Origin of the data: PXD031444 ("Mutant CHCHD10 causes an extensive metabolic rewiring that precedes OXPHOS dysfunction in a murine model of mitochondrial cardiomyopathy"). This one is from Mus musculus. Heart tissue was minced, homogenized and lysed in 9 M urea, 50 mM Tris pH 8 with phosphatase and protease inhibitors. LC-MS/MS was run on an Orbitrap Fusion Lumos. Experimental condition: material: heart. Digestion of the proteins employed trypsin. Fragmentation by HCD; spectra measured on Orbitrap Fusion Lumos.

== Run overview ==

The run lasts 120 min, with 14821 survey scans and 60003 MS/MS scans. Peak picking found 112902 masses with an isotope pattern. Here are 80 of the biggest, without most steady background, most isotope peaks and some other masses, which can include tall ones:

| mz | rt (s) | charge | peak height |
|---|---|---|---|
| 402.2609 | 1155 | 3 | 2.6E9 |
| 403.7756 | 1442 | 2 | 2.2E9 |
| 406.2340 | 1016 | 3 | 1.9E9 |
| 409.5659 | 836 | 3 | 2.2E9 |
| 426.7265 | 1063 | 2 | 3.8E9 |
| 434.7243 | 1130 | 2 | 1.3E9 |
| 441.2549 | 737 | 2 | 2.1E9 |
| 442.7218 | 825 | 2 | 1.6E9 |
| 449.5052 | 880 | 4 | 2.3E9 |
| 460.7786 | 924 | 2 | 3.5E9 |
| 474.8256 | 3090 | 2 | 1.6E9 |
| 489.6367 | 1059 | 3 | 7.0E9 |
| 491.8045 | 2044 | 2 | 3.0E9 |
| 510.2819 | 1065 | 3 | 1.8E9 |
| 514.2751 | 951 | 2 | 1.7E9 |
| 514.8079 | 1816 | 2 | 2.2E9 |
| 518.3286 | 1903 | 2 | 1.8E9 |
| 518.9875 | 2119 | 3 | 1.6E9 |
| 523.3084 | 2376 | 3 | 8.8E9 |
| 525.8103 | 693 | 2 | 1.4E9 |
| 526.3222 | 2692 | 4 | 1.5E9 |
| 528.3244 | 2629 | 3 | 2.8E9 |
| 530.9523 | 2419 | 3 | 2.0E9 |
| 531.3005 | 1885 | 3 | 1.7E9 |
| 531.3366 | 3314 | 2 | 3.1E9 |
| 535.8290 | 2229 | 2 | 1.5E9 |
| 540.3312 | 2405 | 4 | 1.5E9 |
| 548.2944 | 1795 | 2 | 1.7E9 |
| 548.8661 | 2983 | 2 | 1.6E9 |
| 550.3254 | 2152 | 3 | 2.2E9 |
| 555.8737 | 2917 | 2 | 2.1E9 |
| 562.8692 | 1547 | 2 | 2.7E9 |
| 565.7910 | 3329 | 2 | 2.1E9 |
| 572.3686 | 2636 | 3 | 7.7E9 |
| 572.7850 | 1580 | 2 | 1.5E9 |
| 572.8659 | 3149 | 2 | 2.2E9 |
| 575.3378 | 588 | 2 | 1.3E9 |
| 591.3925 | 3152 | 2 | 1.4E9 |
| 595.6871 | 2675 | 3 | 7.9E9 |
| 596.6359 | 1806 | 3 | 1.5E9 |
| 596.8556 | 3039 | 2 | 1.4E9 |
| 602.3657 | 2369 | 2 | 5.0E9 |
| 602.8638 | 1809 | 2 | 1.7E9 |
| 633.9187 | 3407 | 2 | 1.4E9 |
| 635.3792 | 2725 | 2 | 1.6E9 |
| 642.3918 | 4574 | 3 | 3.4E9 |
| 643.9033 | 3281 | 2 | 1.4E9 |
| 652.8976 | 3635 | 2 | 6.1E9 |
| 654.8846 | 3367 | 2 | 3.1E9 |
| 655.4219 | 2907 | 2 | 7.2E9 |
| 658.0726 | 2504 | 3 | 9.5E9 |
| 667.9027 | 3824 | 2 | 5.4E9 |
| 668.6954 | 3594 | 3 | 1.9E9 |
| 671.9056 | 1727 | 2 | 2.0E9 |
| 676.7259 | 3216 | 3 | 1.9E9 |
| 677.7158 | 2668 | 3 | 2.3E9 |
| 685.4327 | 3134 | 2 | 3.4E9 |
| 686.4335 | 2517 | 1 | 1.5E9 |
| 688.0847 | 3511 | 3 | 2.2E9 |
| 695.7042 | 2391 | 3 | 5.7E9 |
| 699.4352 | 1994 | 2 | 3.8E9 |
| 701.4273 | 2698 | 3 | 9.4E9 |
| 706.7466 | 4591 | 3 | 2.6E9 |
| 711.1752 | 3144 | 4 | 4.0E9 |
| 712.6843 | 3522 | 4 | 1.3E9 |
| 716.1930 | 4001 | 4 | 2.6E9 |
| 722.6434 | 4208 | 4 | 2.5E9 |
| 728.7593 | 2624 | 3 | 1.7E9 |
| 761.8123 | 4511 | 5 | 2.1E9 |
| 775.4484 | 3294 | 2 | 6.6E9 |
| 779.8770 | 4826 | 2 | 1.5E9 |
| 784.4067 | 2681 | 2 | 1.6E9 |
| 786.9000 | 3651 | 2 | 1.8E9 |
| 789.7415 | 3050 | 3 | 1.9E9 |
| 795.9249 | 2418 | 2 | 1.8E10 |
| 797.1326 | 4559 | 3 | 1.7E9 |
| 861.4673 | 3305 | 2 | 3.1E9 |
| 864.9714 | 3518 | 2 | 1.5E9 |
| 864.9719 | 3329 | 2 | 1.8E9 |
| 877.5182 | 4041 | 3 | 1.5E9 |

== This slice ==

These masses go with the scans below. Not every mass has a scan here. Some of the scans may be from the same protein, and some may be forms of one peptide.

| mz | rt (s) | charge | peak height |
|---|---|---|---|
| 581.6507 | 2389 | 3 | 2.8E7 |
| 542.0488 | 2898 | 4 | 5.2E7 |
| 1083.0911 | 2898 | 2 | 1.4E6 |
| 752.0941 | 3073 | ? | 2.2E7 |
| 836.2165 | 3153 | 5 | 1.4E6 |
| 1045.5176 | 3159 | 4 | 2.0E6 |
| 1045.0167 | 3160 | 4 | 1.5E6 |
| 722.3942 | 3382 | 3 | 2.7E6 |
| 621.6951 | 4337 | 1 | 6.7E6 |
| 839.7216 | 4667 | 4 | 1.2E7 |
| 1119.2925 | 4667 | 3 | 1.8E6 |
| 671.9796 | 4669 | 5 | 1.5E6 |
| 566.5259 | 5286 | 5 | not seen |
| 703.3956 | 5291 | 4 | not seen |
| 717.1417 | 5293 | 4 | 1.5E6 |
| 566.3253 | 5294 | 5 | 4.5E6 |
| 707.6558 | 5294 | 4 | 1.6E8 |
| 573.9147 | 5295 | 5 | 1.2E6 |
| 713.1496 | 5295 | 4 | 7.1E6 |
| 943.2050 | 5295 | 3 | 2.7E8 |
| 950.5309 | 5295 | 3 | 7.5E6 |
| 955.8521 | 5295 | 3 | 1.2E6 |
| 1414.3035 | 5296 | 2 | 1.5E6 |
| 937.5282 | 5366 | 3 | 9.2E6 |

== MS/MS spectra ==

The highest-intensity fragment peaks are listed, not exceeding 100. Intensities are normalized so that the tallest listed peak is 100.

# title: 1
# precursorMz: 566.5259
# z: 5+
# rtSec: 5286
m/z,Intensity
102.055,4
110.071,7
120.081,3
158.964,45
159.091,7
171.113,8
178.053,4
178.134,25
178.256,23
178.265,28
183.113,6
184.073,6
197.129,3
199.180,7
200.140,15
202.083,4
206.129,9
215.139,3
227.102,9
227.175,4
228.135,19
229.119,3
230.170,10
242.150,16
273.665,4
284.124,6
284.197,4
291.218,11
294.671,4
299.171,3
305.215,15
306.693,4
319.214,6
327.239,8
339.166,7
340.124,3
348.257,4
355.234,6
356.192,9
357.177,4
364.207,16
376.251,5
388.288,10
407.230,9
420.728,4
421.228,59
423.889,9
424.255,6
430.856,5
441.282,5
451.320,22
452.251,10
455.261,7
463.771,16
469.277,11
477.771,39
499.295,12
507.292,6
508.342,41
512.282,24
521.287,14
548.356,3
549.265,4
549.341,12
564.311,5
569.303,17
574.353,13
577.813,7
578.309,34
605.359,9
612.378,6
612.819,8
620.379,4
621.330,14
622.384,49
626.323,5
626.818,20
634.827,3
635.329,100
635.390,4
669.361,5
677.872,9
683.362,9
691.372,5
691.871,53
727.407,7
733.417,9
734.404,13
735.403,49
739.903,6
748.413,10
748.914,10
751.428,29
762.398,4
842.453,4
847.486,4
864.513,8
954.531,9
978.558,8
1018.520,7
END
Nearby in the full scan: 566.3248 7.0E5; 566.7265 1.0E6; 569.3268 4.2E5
Peak annotations: 451.320 [y1], 508.342 [y2], 622.384 [y3], 751.428 [y4], 864.513 [y5], 978.558 [y6], 499.295 [b2], 612.378 [b3], 306.693 [b3(2+)], 727.407 [b4], 364.207 [b4(2+)], 421.228 [b5(2+)], 954.531 [b6], 477.771 [b6(2+)], 521.287 [b7(2+)], 578.309 [b8(2+)], 635.329 [b9(2+)], 691.871 [b10(2+)], 748.413 [b11(2+)], 605.359 [y3-17], 733.417 [y4-18], 734.404 [y4-17], 847.486 [y5-17], 512.282 [b7-18(2+)], 569.303 [b8-18(2+)], 626.323 [b9-18(2+)], 626.818 [b9-17(2+)], 683.362 [b10-17(2+)], 739.903 [b11-17(2+)], 171.113 [int. IG], 184.073 [int. SN-18], 199.180 [int. LL-28], 200.140 [int. NI-28], 202.083 [int. SN], 227.175 [int. LL], 228.135 [int. NI], 229.119 [int. LD], 242.150 [int. IGA], 284.197 [int. LIG], 299.171 [int. AIN], 339.166 [int. NIE-18], 355.234 [int. LIGA], 356.192 [int. GAIN], 357.177 [int. NIE], 455.261 [int. NNLL], 102.055 [immonium E], 110.071 [immonium H], 305.215 [intact tag], 735.403 [y4-17 isotope], 748.914 [b11(2+) isotope]
Possible identities: {"[TMTpro]-GHLDNISNNLLIGAINIENGK[TMTpro] isolated at M+1": "almost certain"}
Source protein: Aconitate hydratase, mitochondrial (Aco2, Q99KI0)

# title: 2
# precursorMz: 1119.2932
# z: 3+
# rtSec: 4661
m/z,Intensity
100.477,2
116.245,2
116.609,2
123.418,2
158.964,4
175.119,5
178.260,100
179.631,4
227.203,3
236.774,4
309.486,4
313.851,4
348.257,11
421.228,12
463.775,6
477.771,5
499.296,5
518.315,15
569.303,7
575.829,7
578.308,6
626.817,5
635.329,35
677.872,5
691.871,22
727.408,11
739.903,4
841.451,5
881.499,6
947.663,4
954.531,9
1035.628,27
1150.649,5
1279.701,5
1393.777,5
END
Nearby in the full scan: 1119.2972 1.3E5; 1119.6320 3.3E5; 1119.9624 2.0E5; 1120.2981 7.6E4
Peak annotations: 175.119 [y1], 1035.628 [y7], 518.315 [y7(2+)], 1150.649 [y8], 575.829 [y8(2+)], 1279.701 [y9], 499.296 [b2], 727.408 [b4], 841.451 [b5], 421.228 [b5(2+)], 954.531 [b6], 477.771 [b6(2+)], 578.308 [b8(2+)], 635.329 [b9(2+)], 691.871 [b10(2+)], 569.303 [b8-18(2+)], 626.817 [b9-17(2+)], 739.903 [b11-17(2+)]
Possible identities: {"[TMTpro]-GHLDNISNNLLIGAINIEN[Deamidated]GK[TMTpro]ANSVR": "highly likely"}
Source protein: Aconitate hydratase, mitochondrial (Aco2, Q99KI0)

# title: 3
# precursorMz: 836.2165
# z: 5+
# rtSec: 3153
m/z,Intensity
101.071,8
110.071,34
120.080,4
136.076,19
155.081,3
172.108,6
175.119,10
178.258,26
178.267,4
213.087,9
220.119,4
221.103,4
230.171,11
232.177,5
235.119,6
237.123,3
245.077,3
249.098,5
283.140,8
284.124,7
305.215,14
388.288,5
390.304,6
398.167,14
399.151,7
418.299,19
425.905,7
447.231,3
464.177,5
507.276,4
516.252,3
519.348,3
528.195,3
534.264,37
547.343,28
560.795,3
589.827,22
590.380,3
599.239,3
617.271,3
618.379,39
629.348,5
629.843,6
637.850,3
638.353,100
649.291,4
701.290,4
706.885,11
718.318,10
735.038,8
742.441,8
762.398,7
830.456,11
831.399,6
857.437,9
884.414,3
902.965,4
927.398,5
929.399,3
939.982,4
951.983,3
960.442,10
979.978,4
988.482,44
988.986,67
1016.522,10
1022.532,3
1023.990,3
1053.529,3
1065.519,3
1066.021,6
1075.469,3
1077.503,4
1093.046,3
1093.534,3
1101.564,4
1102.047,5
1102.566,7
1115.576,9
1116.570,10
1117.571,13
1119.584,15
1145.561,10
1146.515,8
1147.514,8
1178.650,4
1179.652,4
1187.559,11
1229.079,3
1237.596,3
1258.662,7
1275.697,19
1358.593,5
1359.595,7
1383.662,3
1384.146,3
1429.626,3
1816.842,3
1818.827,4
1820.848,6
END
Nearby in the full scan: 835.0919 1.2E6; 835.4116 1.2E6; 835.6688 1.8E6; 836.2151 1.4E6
Peak annotations: 175.119 [y1], 447.231 [y4], 534.264 [y5], 649.291 [y6], 1178.650 [y8], 589.827 [y8(2+)], 1275.697 [y9], 638.353 [y9(2+)], 425.905 [y9(3+)], 706.885 [y10(2+)], 902.965 [y13(2+)], 418.299 [b1], 547.343 [b2], 618.379 [b3], 830.456 [b5], 1016.522 [b7], 1145.561 [b8], 1258.662 [b9], 857.437 [b13(2+)], 988.482 [b15(2+)], 1065.519 [b17(2+)], 1237.596 [b20(2+)], 516.252 [y5-18], 629.348 [y9-18(2+)], 629.843 [y9-17(2+)], 762.398 [y11-17(2+)], 979.978 [b15-17(2+)], 1229.079 [b20-17(2+)], 390.304 [a1], 519.348 [a2], 590.380 [a3], 1117.571 [a8], 155.081 [int. PG], 213.087 [int. PD], 235.119 [int. HP], 245.077 [int. DE], 283.140 [int. PGQ], 284.124 [int. APD], 398.167 [int. DPGQ], 399.151 [int. PDAD], 528.195 [int. PDADE], 718.318 [int. PRSDFD], 742.441 [int. PPK[TMTpro]D], 101.071 [immonium Q], 110.071 [immonium H], 120.080 [immonium F], 136.076 [immonium Y], 305.215 [intact tag], 988.986 [b15(2+) isotope], 1066.021 [b17(2+) isotope], 1179.652 [y8 isotope]
Possible identities: {"[TMTpro]-LEAPDADELPRSDFDPGQDTYQHPPK[TMTpro]DSSGQR": "almost certain"}
Source protein: Aconitate hydratase, mitochondrial (Aco2, Q99KI0)

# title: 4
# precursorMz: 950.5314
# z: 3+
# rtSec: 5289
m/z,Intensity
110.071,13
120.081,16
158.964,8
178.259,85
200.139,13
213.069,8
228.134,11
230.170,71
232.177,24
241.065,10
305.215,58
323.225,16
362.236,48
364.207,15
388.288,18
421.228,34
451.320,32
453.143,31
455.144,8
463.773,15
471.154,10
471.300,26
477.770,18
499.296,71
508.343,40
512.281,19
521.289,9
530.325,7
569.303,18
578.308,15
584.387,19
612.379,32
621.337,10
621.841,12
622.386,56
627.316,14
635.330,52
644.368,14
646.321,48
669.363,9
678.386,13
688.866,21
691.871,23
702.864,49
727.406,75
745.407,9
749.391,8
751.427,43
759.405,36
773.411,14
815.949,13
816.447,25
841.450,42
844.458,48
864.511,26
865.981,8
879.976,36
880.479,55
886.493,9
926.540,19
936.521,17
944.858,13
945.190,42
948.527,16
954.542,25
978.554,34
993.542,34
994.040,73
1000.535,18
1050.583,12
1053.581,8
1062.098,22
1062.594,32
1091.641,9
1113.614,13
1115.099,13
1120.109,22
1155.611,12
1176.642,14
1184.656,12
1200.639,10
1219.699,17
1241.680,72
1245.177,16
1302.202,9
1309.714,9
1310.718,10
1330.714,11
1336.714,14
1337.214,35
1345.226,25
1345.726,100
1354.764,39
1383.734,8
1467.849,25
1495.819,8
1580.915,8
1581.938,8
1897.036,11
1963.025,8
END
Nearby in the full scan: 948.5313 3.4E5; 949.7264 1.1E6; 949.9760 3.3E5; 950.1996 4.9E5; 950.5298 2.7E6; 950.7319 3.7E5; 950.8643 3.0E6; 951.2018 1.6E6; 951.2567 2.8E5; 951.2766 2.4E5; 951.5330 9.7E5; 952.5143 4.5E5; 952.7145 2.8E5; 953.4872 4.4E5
Peak annotations: -
Possible identities: none found

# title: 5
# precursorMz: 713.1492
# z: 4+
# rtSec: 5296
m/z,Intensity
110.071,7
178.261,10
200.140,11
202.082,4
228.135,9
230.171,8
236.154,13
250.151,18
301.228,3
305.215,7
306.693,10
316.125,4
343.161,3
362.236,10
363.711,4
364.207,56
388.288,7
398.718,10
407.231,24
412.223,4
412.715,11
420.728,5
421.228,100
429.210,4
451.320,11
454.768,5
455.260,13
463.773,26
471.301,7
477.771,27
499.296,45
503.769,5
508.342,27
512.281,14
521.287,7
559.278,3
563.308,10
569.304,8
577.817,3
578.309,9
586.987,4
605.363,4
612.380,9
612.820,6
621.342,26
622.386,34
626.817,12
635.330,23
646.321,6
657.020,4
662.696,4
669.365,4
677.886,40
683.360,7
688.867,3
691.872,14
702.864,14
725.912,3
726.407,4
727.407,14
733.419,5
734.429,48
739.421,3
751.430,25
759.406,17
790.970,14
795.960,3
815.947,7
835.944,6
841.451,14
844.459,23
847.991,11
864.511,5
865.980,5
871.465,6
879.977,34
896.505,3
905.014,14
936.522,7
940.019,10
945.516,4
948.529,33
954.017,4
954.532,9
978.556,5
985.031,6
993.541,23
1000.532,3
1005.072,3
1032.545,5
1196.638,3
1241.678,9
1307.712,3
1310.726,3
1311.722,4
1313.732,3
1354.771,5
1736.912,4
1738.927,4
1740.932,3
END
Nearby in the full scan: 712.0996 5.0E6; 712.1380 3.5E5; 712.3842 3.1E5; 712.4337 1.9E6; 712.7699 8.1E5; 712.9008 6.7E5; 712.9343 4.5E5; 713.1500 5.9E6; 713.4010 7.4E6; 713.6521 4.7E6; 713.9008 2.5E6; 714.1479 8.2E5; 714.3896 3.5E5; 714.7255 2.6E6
Peak annotations: -
Possible identities: no confident match

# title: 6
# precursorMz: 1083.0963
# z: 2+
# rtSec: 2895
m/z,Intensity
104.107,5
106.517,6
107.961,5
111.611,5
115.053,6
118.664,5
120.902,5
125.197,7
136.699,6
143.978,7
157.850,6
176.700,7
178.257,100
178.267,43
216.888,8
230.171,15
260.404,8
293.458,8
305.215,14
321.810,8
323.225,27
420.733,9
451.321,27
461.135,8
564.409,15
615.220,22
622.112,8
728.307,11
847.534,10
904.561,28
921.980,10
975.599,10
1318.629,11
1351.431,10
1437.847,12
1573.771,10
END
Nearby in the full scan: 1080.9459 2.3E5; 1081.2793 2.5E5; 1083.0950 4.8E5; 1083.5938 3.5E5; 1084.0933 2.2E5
Peak annotations: 451.321 [y1], 564.409 [y2], 847.534 [y4], 904.561 [y5], 975.599 [y6], 1318.629 [b10], 305.215 [intact tag]
Possible identities: {"[TMTpro]-C[Carbamidomethyl]TTDHISAAGPWLK[TMTpro]": "highly likely"}
Source protein: Aconitate hydratase, mitochondrial (Aco2, Q99KI0)

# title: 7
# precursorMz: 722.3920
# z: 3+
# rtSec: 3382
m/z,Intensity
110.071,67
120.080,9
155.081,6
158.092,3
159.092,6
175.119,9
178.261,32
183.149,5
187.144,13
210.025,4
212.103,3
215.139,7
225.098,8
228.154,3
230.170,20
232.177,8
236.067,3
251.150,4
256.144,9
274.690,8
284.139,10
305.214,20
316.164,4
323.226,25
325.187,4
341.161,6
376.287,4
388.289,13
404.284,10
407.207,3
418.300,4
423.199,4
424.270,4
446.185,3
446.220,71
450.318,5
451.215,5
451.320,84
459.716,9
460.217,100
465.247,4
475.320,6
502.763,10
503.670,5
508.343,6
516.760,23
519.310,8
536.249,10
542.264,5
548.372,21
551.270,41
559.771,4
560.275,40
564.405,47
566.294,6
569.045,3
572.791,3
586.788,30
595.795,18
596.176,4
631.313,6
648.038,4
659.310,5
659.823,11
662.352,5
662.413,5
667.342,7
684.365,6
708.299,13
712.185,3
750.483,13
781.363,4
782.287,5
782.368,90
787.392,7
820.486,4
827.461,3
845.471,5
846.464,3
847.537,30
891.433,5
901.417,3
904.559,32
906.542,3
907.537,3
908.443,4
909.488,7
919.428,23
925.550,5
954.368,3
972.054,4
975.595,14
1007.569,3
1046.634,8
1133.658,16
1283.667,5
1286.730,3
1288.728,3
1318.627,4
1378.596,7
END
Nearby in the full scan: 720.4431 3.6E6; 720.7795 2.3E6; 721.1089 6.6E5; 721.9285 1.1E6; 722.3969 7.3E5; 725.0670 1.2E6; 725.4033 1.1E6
Same neutral mass as scan 6, in a different charge state, but 8 min later. Recurring here: that scan's y1, y2, y4, y5 and y6.
Peak annotations: 451.320 [y1], 564.405 [y2], 750.483 [y3], 847.537 [y4], 424.270 [y4(2+)], 904.559 [y5], 975.595 [y6], 1046.634 [y7], 1133.658 [y8], 465.247 [b1], 566.294 [b2], 667.342 [b3], 782.368 [b4], 919.428 [b5], 460.217 [b5(2+)], 516.760 [b6(2+)], 560.275 [b7(2+)], 595.795 [b8(2+)], 631.313 [b9(2+)], 659.823 [b10(2+)], 901.417 [b5-18], 451.215 [b5-18(2+)], 551.270 [b7-18(2+)], 586.788 [b8-18(2+)], 891.433 [a5], 155.081 [int. GP], 251.150 [int. HI], 256.144 [int. PW-28], 284.139 [int. PW], 341.161 [int. GPW], 110.071 [immonium H], 159.092 [immonium W], 305.214 [intact tag]
Possible identities: {"[TMTpro]-C[Carbamidomethyl]TTDHISAAGPWLK[TMTpro]": "almost certain"}
Source protein: Aconitate hydratase, mitochondrial (Aco2, Q99KI0)
Likely also present: [TMTpro]-IK[TMTpro]VEK[TMTpro]PVVEMDGDEMTR, 4+, precursor 722.91. Ions: 175.119 [y1], 407.207 [y3], 536.249 [y4], 708.299 [y6], 954.368 [y8], 1378.596 [y12]

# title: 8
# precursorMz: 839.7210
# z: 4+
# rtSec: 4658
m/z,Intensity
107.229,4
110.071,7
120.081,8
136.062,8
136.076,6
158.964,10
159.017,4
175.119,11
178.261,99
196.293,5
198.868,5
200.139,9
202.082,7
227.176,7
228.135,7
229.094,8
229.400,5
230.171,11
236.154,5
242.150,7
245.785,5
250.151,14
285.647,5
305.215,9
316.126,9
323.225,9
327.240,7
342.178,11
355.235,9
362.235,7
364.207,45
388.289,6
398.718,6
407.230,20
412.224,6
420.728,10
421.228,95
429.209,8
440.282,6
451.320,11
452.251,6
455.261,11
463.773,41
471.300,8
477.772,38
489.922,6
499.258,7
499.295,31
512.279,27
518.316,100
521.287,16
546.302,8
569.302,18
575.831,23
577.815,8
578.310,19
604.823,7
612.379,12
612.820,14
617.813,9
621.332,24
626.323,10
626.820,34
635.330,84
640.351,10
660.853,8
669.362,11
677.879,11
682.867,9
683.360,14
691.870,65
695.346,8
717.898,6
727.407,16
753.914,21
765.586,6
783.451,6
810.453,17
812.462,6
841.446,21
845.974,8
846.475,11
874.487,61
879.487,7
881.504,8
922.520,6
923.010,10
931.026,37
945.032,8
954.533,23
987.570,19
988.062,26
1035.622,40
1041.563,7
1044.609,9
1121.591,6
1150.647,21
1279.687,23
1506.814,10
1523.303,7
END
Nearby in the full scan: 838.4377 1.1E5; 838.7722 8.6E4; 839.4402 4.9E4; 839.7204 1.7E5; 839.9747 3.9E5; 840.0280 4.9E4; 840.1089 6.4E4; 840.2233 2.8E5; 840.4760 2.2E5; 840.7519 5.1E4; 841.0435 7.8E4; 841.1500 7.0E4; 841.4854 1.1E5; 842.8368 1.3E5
Same neutral mass as scan 2, in a different charge state and at about the same time. Shared peaks include that scan's b9(2+), b10(2+), y1, y7, y7(2+), y8, y8(2+) and y9.
Peak annotations: 175.119 [y1], 546.302 [y5], 1035.622 [y7], 518.316 [y7(2+)], 1150.647 [y8], 575.831 [y8(2+)], 1279.687 [y9], 640.351 [y9(2+)], 1506.814 [y11], 753.914 [y11(2+)], 810.453 [y12(2+)], 845.974 [y13(2+)], 874.487 [y14(2+)], 931.026 [y15(2+)], 987.570 [y16(2+)], 362.235 [b1], 499.295 [b2], 250.151 [b2(2+)], 612.379 [b3], 727.407 [b4], 364.207 [b4(2+)], 841.446 [b5], 421.228 [b5(2+)], 954.533 [b6], 477.772 [b6(2+)], 1041.563 [b7], 521.287 [b7(2+)], 578.310 [b8(2+)], 635.330 [b9(2+)], 691.870 [b10(2+)], 922.520 [y15-17(2+)], 412.224 [b5-18(2+)], 512.279 [b7-18(2+)], 569.302 [b8-18(2+)], 626.323 [b9-18(2+)], 626.820 [b9-17(2+)], 682.867 [b10-18(2+)], 683.360 [b10-17(2+)], 471.300 [a2], 200.139 [int. NI-28], 202.082 [int. SN], 227.176 [int. LL], 228.135 [int. NI], 229.094 [int. NN], 242.150 [int. IGA], 316.126 [int. SNN], 342.178 [int. NNL], 355.235 [int. LIGA], 429.209 [int. NISN], 455.261 [int. NNLL], 110.071 [immonium H], 305.215 [intact tag], 846.475 [y13(2+) isotope]
Possible identities: {"[TMTpro]-GHLDNISNNLLIGAINIEN[Deamidated]GK[TMTpro]ANSVR": "almost certain"}
Source protein: Aconitate hydratase, mitochondrial (Aco2, Q99KI0)

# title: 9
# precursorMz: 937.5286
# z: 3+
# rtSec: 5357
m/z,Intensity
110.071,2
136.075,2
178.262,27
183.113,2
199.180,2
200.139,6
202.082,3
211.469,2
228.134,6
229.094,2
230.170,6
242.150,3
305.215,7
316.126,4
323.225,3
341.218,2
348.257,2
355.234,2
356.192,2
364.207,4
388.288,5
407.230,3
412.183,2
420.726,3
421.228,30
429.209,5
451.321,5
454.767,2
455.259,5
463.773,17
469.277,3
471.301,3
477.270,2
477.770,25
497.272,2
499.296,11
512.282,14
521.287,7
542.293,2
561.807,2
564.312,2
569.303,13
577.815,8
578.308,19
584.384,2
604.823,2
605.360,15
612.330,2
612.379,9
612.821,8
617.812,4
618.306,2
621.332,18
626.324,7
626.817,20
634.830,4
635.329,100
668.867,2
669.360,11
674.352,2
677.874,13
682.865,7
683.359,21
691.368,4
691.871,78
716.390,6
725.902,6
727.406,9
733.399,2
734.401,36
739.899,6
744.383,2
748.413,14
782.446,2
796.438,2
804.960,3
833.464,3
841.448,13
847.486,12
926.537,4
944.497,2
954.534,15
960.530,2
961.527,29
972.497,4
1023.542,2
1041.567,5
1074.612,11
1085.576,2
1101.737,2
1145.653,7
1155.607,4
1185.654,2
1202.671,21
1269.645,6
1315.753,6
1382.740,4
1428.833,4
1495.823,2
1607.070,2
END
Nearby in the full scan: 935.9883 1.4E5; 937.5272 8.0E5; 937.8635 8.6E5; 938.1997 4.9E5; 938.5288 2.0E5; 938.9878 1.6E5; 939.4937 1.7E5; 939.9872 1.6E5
Against scan 8, the neutral mass is about 545.29 Da lighter. The peaks in common include that scan's b5(2+), b6, b6(2+), b7, b7(2+), b8(2+), b9(2+) and b10(2+). Moved by the same mass: scan 8's y8 to 605.360 (y3 here), y9 to 734.401 (y4 here), y11 to 961.527 (y6 here).
Peak annotations: 451.321 [y1], 605.360 [y3], 734.401 [y4], 847.486 [y5], 961.527 [y6], 1074.612 [y7], 1145.653 [y8], 1202.671 [y9], 1315.753 [y10], 1428.833 [y11], 499.296 [b2], 612.379 [b3], 727.406 [b4], 364.207 [b4(2+)], 841.448 [b5], 421.228 [b5(2+)], 954.534 [b6], 477.770 [b6(2+)], 1041.567 [b7], 521.287 [b7(2+)], 1155.607 [b8], 578.308 [b8(2+)], 1269.645 [b9], 635.329 [b9(2+)], 1382.740 [b10], 691.871 [b10(2+)], 1495.823 [b11], 748.413 [b11(2+)], 804.960 [b12(2+)], 833.464 [b13(2+)], 716.390 [y4-18], 944.497 [y6-17], 1185.654 [y9-17], 512.282 [b7-18(2+)], 569.303 [b8-18(2+)], 626.324 [b9-18(2+)], 626.817 [b9-17(2+)], 682.865 [b10-18(2+)], 683.359 [b10-17(2+)], 739.899 [b11-17(2+)], 796.438 [b12-17(2+)], 471.301 [a2], 584.384 [a3], 926.537 [a6], 200.139 [int. NI-28], 202.082 [int. SN], 228.134 [int. NI], 229.094 [int. NN], 242.150 [int. IGA], 316.126 [int. SNN], 341.218 [int. NLL], 355.234 [int. LIGA], 356.192 [int. GAIN], 429.209 [int. NISN], 455.259 [int. NNLL], 110.071 [immonium H], 305.215 [intact tag]
Possible identities: {"[TMTpro]-GHLDNISNNLLIGAINIEN[Ammonia-loss]GK[TMTpro]": "more likely than not"}
Source protein: Aconitate hydratase, mitochondrial (Aco2, Q99KI0), if the peptide is right

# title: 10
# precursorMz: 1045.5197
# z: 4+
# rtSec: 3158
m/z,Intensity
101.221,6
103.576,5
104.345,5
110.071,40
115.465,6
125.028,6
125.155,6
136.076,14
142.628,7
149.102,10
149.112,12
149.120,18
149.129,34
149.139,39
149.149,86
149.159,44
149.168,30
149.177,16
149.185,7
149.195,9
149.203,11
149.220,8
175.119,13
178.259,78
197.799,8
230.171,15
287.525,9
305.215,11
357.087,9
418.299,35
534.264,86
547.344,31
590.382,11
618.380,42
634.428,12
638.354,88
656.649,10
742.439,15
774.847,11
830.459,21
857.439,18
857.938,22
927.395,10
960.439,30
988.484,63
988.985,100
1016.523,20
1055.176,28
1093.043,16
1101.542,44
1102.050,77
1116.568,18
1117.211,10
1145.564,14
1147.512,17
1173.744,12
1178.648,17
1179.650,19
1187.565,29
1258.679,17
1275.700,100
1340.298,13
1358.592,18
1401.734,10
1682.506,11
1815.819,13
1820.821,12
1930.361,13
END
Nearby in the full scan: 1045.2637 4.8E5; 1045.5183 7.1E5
Peak annotations: 175.119 [y1], 534.264 [y5], 1178.648 [y8], 1275.700 [y9], 638.354 [y9(2+)], 1101.542 [y17(2+)], 418.299 [b1], 547.344 [b2], 618.380 [b3], 830.459 [b5], 1016.523 [b7], 1145.564 [b8], 857.439 [b13(2+)], 988.484 [b15(2+)], 1258.679 [y9-17], 1093.043 [y17-17(2+)], 590.382 [a3], 742.439 [int. PPK[TMTpro]D], 110.071 [immonium H], 136.076 [immonium Y], 305.215 [intact tag], 857.938 [b13(2+) isotope], 988.985 [b15(2+) isotope], 1102.050 [y17(2+) isotope], 1179.650 [y8 isotope]
Possible identities: {"[TMTpro]-LEAPDADELPRSDFDPGQDTYQHPPK[TMTpro]DSSGQR isolated at M+2": "highly likely"}
Source protein: Aconitate hydratase, mitochondrial (Aco2, Q99KI0)

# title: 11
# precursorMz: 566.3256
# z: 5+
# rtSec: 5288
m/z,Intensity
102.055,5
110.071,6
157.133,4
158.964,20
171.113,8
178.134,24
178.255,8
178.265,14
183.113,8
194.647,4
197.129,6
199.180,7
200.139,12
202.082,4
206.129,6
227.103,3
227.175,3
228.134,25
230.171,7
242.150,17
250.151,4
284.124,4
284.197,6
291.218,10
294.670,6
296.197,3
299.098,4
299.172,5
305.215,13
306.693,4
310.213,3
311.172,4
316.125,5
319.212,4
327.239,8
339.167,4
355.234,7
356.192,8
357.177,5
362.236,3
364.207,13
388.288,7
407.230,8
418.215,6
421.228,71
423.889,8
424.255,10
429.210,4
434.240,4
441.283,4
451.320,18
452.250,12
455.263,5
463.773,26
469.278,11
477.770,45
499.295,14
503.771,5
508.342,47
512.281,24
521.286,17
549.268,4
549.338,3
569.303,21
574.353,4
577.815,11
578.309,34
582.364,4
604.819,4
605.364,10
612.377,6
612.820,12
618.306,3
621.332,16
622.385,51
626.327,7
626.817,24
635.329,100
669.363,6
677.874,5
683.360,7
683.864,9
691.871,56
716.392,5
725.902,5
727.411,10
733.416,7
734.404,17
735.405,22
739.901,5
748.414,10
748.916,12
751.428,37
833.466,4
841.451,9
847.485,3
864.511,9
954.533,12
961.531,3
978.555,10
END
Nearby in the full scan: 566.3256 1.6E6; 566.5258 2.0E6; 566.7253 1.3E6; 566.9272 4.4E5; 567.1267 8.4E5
Compared with scan 8, the neutral mass is about 528.26 Da lighter. Recurring here: that scan's b5, b5(2+), b6, b6(2+), b7(2+), b8(2+), b9(2+) and b10(2+). Shifted by that mass: that scan's y8 to 622.385 (y3 here), y9 to 751.428 (y4 here), y11 to 978.555 (y6 here).
Peak annotations: 451.320 [y1], 508.342 [y2], 622.385 [y3], 751.428 [y4], 864.511 [y5], 978.555 [y6], 362.236 [b1], 499.295 [b2], 250.151 [b2(2+)], 612.377 [b3], 306.693 [b3(2+)], 727.411 [b4], 364.207 [b4(2+)], 841.451 [b5], 421.228 [b5(2+)], 954.533 [b6], 477.770 [b6(2+)], 521.286 [b7(2+)], 578.309 [b8(2+)], 635.329 [b9(2+)], 691.871 [b10(2+)], 748.414 [b11(2+)], 833.466 [b13(2+)], 605.364 [y3-17], 733.416 [y4-18], 734.404 [y4-17], 847.485 [y5-17], 961.531 [y6-17], 512.281 [b7-18(2+)], 569.303 [b8-18(2+)], 626.327 [b9-18(2+)], 626.817 [b9-17(2+)], 683.360 [b10-17(2+)], 739.901 [b11-17(2+)], 171.113 [int. IG], 199.180 [int. LL-28], 200.139 [int. NI-28], 202.082 [int. SN], 227.175 [int. LL], 228.134 [int. NI], 242.150 [int. IGA], 284.197 [int. LIG], 299.172 [int. AIN], 316.125 [int. SNN], 339.167 [int. NIE-18], 355.234 [int. LIGA], 356.192 [int. GAIN], 357.177 [int. NIE], 429.210 [int. NISN], 455.263 [int. NNLL], 102.055 [immonium E], 110.071 [immonium H], 305.215 [intact tag], 683.864 [b10-17(2+) isotope], 748.916 [b11(2+) isotope]
Possible identities: {"[TMTpro]-GHLDNISNNLLIGAINIENGK[TMTpro]": "almost certain"}
Source protein: Aconitate hydratase, mitochondrial (Aco2, Q99KI0)

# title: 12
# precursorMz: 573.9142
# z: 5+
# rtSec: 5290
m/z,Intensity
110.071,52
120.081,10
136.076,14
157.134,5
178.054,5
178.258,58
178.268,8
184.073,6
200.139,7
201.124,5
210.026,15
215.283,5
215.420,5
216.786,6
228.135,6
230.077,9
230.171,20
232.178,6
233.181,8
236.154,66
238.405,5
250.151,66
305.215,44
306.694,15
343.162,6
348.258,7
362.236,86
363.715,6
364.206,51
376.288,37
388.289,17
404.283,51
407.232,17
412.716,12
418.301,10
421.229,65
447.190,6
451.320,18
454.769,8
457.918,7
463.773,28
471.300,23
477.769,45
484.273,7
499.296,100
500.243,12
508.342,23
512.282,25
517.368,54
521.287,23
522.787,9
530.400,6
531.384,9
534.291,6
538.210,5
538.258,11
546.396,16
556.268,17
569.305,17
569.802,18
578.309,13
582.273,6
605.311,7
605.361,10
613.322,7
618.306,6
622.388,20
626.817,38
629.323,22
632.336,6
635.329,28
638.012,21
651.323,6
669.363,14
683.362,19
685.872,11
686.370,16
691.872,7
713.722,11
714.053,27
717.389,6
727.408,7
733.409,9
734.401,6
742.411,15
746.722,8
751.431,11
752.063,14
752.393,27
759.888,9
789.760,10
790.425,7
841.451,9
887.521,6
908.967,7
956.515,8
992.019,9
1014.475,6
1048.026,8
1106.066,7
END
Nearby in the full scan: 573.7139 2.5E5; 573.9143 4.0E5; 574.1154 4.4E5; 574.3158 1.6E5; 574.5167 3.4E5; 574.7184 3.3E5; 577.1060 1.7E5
Relative to scan 11, this peptide measures about 37.94 Da heavier. Shared peaks include that scan's b6(2+), b7(2+), b8(2+), b9(2+), b10(2+), y1, y2 and y3.
Peak annotations: 451.320 [y1], 508.342 [y2], 622.388 [y3], 629.323 [y9(2+)], 685.872 [y10(2+)], 742.411 [y11(2+)], 956.515 [y15(2+)], 362.236 [b1], 499.296 [b2], 250.151 [b2(2+)], 306.694 [b3(2+)], 727.408 [b4], 364.206 [b4(2+)], 841.451 [b5], 421.229 [b5(2+)], 477.769 [b6(2+)], 521.287 [b7(2+)], 578.309 [b8(2+)], 635.329 [b9(2+)], 691.872 [b10(2+)], 605.361 [y3-17], 500.243 [y6-17(2+)], 733.409 [y11-18(2+)], 412.716 [b5-17(2+)], 512.282 [b7-18(2+)], 569.305 [b8-18(2+)], 626.817 [b9-17(2+)], 683.362 [b10-17(2+)], 471.300 [a2], 200.139 [int. NI-28], 201.124 [int. IS], 228.135 [int. NI], 230.077 [int. DN], 343.162 [int. LDN], 110.071 [immonium H], 305.215 [intact tag], 569.802 [b8-18(2+) isotope], 686.370 [y10(2+) isotope]
Possible identities: {"[TMTpro]-GHLDNISNNLLIGAINIENGK[TMTpro] plus a calcium ion in place of two protons (+37.947 Da), site not determined": "highly likely"}
Source protein: Aconitate hydratase, mitochondrial (Aco2, Q99KI0)

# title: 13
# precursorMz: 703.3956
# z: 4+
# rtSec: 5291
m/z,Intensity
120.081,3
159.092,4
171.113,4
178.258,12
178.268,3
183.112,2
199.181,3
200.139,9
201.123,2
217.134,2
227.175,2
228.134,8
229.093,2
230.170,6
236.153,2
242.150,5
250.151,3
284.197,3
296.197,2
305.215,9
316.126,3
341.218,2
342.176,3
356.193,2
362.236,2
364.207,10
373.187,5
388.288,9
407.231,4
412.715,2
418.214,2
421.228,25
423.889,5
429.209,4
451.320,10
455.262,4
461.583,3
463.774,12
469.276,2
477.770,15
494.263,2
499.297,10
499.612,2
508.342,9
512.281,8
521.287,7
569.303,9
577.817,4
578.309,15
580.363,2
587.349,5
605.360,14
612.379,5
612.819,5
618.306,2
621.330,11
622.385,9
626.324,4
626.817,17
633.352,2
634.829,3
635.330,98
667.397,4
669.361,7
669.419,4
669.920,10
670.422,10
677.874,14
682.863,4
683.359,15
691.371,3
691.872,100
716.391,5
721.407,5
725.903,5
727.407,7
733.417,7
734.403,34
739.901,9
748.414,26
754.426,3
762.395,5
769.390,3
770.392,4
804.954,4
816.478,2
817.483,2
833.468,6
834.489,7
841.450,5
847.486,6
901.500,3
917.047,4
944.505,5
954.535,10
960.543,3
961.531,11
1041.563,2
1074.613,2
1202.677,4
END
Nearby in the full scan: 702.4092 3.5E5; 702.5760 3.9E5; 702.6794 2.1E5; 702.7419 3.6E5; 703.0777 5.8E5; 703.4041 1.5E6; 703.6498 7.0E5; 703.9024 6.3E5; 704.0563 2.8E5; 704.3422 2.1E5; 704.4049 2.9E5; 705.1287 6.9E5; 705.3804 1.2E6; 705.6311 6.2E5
Compared with scan 11, this peptide measures about 17.04 Da lighter. The peaks in common include that scan's b7(2+), b8(2+), b9(2+), b10(2+), b11(2+), b13(2+), y1 and y2. Shifted by that mass: scan 11's y3 to 605.360, y4 to 734.403, y5 to 847.486, y6 to 961.531.
Peak annotations: 451.320 [y1], 508.342 [y2], 605.360 [y3], 734.403 [y4], 847.486 [y5], 961.531 [y6], 1074.613 [y7], 1202.677 [y9], 362.236 [b1], 499.297 [b2], 250.151 [b2(2+)], 612.379 [b3], 727.407 [b4], 364.207 [b4(2+)], 841.450 [b5], 421.228 [b5(2+)], 954.535 [b6], 477.770 [b6(2+)], 1041.563 [b7], 521.287 [b7(2+)], 578.309 [b8(2+)], 635.330 [b9(2+)], 691.872 [b10(2+)], 748.414 [b11(2+)], 804.954 [b12(2+)], 833.468 [b13(2+)], 587.349 [y3-18], 716.391 [y4-18], 944.505 [y6-17], 412.715 [b5-17(2+)], 512.281 [b7-18(2+)], 569.303 [b8-18(2+)], 626.324 [b9-18(2+)], 626.817 [b9-17(2+)], 682.863 [b10-18(2+)], 683.359 [b10-17(2+)], 739.901 [b11-17(2+)], 171.113 [int. IG], 183.112 [int. IS-18], 199.181 [int. LL-28], 200.139 [int. NI-28], 201.123 [int. IS], 227.175 [int. LL], 228.134 [int. NI], 229.093 [int. NN], 242.150 [int. IGA], 284.197 [int. LIG], 316.126 [int. SNN], 341.218 [int. NLL], 342.176 [int. NNL], 356.193 [int. GAIN], 429.209 [int. NISN], 455.262 [int. NNLL], 305.215 [intact tag]
Possible identities: {"[TMTpro]-GHLDNISNNLLIGAINIEN[Ammonia-loss]GK[TMTpro]": "more likely than not"}
Source protein: Aconitate hydratase, mitochondrial (Aco2, Q99KI0), if the peptide is right

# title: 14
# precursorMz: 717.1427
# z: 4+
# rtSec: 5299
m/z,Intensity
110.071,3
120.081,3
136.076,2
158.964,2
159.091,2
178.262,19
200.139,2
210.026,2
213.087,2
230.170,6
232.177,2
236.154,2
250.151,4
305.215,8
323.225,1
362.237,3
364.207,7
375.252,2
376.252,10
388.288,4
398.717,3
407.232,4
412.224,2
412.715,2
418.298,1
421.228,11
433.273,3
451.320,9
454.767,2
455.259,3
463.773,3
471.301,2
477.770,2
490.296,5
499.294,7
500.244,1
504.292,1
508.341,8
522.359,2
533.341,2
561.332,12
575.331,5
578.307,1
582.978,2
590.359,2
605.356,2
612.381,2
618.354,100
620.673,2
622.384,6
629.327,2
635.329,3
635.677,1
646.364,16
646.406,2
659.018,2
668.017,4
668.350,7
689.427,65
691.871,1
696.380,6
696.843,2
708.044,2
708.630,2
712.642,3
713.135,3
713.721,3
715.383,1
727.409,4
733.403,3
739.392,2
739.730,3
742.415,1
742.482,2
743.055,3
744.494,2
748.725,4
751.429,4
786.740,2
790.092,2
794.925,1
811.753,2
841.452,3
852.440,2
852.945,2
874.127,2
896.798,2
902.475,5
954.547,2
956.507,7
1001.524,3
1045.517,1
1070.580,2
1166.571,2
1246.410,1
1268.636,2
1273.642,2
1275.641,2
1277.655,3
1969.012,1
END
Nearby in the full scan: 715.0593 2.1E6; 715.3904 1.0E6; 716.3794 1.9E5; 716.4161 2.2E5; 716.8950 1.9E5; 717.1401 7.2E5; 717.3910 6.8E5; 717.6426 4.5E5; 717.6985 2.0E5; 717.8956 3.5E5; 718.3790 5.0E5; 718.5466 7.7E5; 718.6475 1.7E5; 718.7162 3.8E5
The same neutral mass and time as scan 12, whose b8(2+), b9(2+), b10(2+), y2, y3, y9(2+), y11(2+) and y15(2+) recur. So it is probably the same peptide, though this scan can't settle it alone.
Peak annotations: -
Possible identities: unidentified

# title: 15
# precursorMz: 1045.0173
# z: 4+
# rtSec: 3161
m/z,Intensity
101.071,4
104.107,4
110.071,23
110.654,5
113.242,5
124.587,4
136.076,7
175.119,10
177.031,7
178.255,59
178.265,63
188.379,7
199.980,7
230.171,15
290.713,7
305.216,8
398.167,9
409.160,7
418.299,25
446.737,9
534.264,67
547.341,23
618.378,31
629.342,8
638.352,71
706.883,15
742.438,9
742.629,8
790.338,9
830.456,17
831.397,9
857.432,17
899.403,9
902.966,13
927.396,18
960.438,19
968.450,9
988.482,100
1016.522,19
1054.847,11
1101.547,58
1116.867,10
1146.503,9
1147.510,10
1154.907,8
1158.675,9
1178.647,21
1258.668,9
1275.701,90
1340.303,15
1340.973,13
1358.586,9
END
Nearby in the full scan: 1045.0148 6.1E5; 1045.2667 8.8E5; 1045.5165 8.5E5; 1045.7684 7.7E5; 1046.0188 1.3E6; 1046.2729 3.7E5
Same neutral mass as scan 3, at another charge and at about the same time. Recurring here: scan 3's b15(2+), y1, y5, y8, y9, y9(2+), y10(2+) and y13(2+).
Peak annotations: 175.119 [y1], 534.264 [y5], 1178.647 [y8], 1275.701 [y9], 638.352 [y9(2+)], 706.883 [y10(2+)], 902.966 [y13(2+)], 1101.547 [y17(2+)], 418.299 [b1], 547.341 [b2], 618.378 [b3], 830.456 [b5], 1016.522 [b7], 857.432 [b13(2+)], 988.482 [b15(2+)], 629.342 [y9-18(2+)], 398.167 [int. DPGQ], 742.438 [int. PPK[TMTpro]D], 101.071 [immonium Q], 110.071 [immonium H], 136.076 [immonium Y], 305.216 [intact tag]
Possible identities: {"[TMTpro]-LEAPDADELPRSDFDPGQDTYQHPPK[TMTpro]DSSGQR": "highly likely"}
Source protein: Aconitate hydratase, mitochondrial (Aco2, Q99KI0)

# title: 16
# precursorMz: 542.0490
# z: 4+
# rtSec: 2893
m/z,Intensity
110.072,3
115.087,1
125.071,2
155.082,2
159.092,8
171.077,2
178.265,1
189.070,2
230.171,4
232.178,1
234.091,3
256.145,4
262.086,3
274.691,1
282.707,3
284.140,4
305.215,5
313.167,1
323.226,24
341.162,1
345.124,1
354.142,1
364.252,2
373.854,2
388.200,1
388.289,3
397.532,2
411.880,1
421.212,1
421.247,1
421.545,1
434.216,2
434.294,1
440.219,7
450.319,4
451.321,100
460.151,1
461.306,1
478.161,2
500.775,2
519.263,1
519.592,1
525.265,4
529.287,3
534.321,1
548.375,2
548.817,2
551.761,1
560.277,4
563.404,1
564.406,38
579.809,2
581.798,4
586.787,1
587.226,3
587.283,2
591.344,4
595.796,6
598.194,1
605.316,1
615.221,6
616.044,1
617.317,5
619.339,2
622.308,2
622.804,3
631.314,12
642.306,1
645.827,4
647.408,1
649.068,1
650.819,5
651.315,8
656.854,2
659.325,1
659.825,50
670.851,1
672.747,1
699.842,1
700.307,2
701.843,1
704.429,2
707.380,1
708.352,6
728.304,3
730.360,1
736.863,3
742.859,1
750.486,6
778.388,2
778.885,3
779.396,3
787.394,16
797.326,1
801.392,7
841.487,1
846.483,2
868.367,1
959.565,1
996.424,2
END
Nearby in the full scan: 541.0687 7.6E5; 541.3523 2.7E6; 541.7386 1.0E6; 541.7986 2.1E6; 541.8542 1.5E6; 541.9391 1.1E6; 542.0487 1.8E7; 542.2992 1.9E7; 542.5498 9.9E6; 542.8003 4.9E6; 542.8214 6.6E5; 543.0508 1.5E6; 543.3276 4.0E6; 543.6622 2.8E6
The same neutral mass as scan 7, at another charge, but 8 min earlier. Recurring here: that scan's b7(2+), b8(2+), b9(2+), b10(2+), y1, y2 and y3.
Peak annotations: 451.321 [y1], 564.406 [y2], 282.707 [y2(2+)], 750.486 [y3], 560.277 [b7(2+)], 595.796 [b8(2+)], 631.314 [b9(2+)], 659.825 [b10(2+)], 708.352 [b11(2+)], 801.392 [b12(2+)], 434.294 [y1-17], 586.787 [b8-18(2+)], 622.308 [b9-18(2+)], 650.819 [b10-18(2+)], 155.082 [int. GP], 256.145 [int. PW-28], 284.140 [int. PW], 341.162 [int. GPW], 354.142 [int. TDH], 110.072 [immonium H], 159.092 [immonium W], 305.215 [intact tag]
Possible identities: {"[TMTpro]-C[Carbamidomethyl]TTDHISAAGPWLK[TMTpro]": "almost certain"}
Source protein: Aconitate hydratase, mitochondrial (Aco2, Q99KI0)

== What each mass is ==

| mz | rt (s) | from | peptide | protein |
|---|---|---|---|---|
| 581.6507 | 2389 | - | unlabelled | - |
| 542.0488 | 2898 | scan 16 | [TMTpro]-C[Carbamidomethyl]TTDHISAAGPWLK[TMTpro] | Aco2 |
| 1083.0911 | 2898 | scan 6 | [TMTpro]-C[Carbamidomethyl]TTDHISAAGPWLK[TMTpro] | Aco2 |
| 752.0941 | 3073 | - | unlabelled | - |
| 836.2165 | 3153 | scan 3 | [TMTpro]-LEAPDADELPRSDFDPGQDTYQHPPK[TMTpro]DSSGQR | Aco2 |
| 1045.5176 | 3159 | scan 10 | [TMTpro]-LEAPDADELPRSDFDPGQDTYQHPPK[TMTpro]DSSGQR isolated at M+2 | Aco2 |
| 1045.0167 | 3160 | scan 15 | [TMTpro]-LEAPDADELPRSDFDPGQDTYQHPPK[TMTpro]DSSGQR | Aco2 |
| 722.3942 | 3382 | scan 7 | [TMTpro]-C[Carbamidomethyl]TTDHISAAGPWLK[TMTpro] | Aco2 |
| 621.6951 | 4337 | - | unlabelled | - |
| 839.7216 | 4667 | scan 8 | [TMTpro]-GHLDNISNNLLIGAINIEN[Deamidated]GK[TMTpro]ANSVR | Aco2 |
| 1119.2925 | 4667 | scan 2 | [TMTpro]-GHLDNISNNLLIGAINIEN[Deamidated]GK[TMTpro]ANSVR | Aco2 |
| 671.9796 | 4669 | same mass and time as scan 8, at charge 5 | [TMTpro]-GHLDNISNNLLIGAINIEN[Deamidated]GK[TMTpro]ANSVR | Aco2 |
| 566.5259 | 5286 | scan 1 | [TMTpro]-GHLDNISNNLLIGAINIENGK[TMTpro] isolated at M+1 | Aco2 |
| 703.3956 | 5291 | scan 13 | [TMTpro]-GHLDNISNNLLIGAINIEN[Ammonia-loss]GK[TMTpro] (uncertain) | Aco2, if the peptide is right |
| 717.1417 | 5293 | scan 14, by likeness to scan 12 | [TMTpro]-GHLDNISNNLLIGAINIENGK[TMTpro] with a calcium ion in place of two protons (+37.947 Da) (unlocalised) | Aco2 |
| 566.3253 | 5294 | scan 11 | [TMTpro]-GHLDNISNNLLIGAINIENGK[TMTpro] | Aco2 |
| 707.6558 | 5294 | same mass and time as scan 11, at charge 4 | [TMTpro]-GHLDNISNNLLIGAINIENGK[TMTpro] | Aco2 |
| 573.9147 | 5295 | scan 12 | [TMTpro]-GHLDNISNNLLIGAINIENGK[TMTpro] with a calcium ion in place of two protons (+37.947 Da) (unlocalised) | Aco2 |
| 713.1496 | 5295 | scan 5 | unlabelled | - |
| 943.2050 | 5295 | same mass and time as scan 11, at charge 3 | [TMTpro]-GHLDNISNNLLIGAINIENGK[TMTpro] | Aco2 |
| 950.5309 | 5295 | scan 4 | unlabelled | - |
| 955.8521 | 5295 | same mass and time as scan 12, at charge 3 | [TMTpro]-GHLDNISNNLLIGAINIENGK[TMTpro], carrying a calcium ion in place of two protons (+37.947 Da) at an undetermined site | Aco2 |
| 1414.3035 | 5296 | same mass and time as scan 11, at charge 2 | [TMTpro]-GHLDNISNNLLIGAINIENGK[TMTpro] | Aco2 |
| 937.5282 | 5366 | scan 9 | [TMTpro]-GHLDNISNNLLIGAINIEN[Ammonia-loss]GK[TMTpro] (uncertain) | Aco2, if the peptide is right |

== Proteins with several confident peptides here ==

- Scans 1, 2, 3, 6, 7, 8, 10, 11, 12, 15 and 16: 4 peptides of Aconitate hydratase, mitochondrial (Aco2, Q99KI0). These scans cover residues 524-555, 592-605 and 608-633 of its 780 residues. Scans 9 and 13 may belong here too.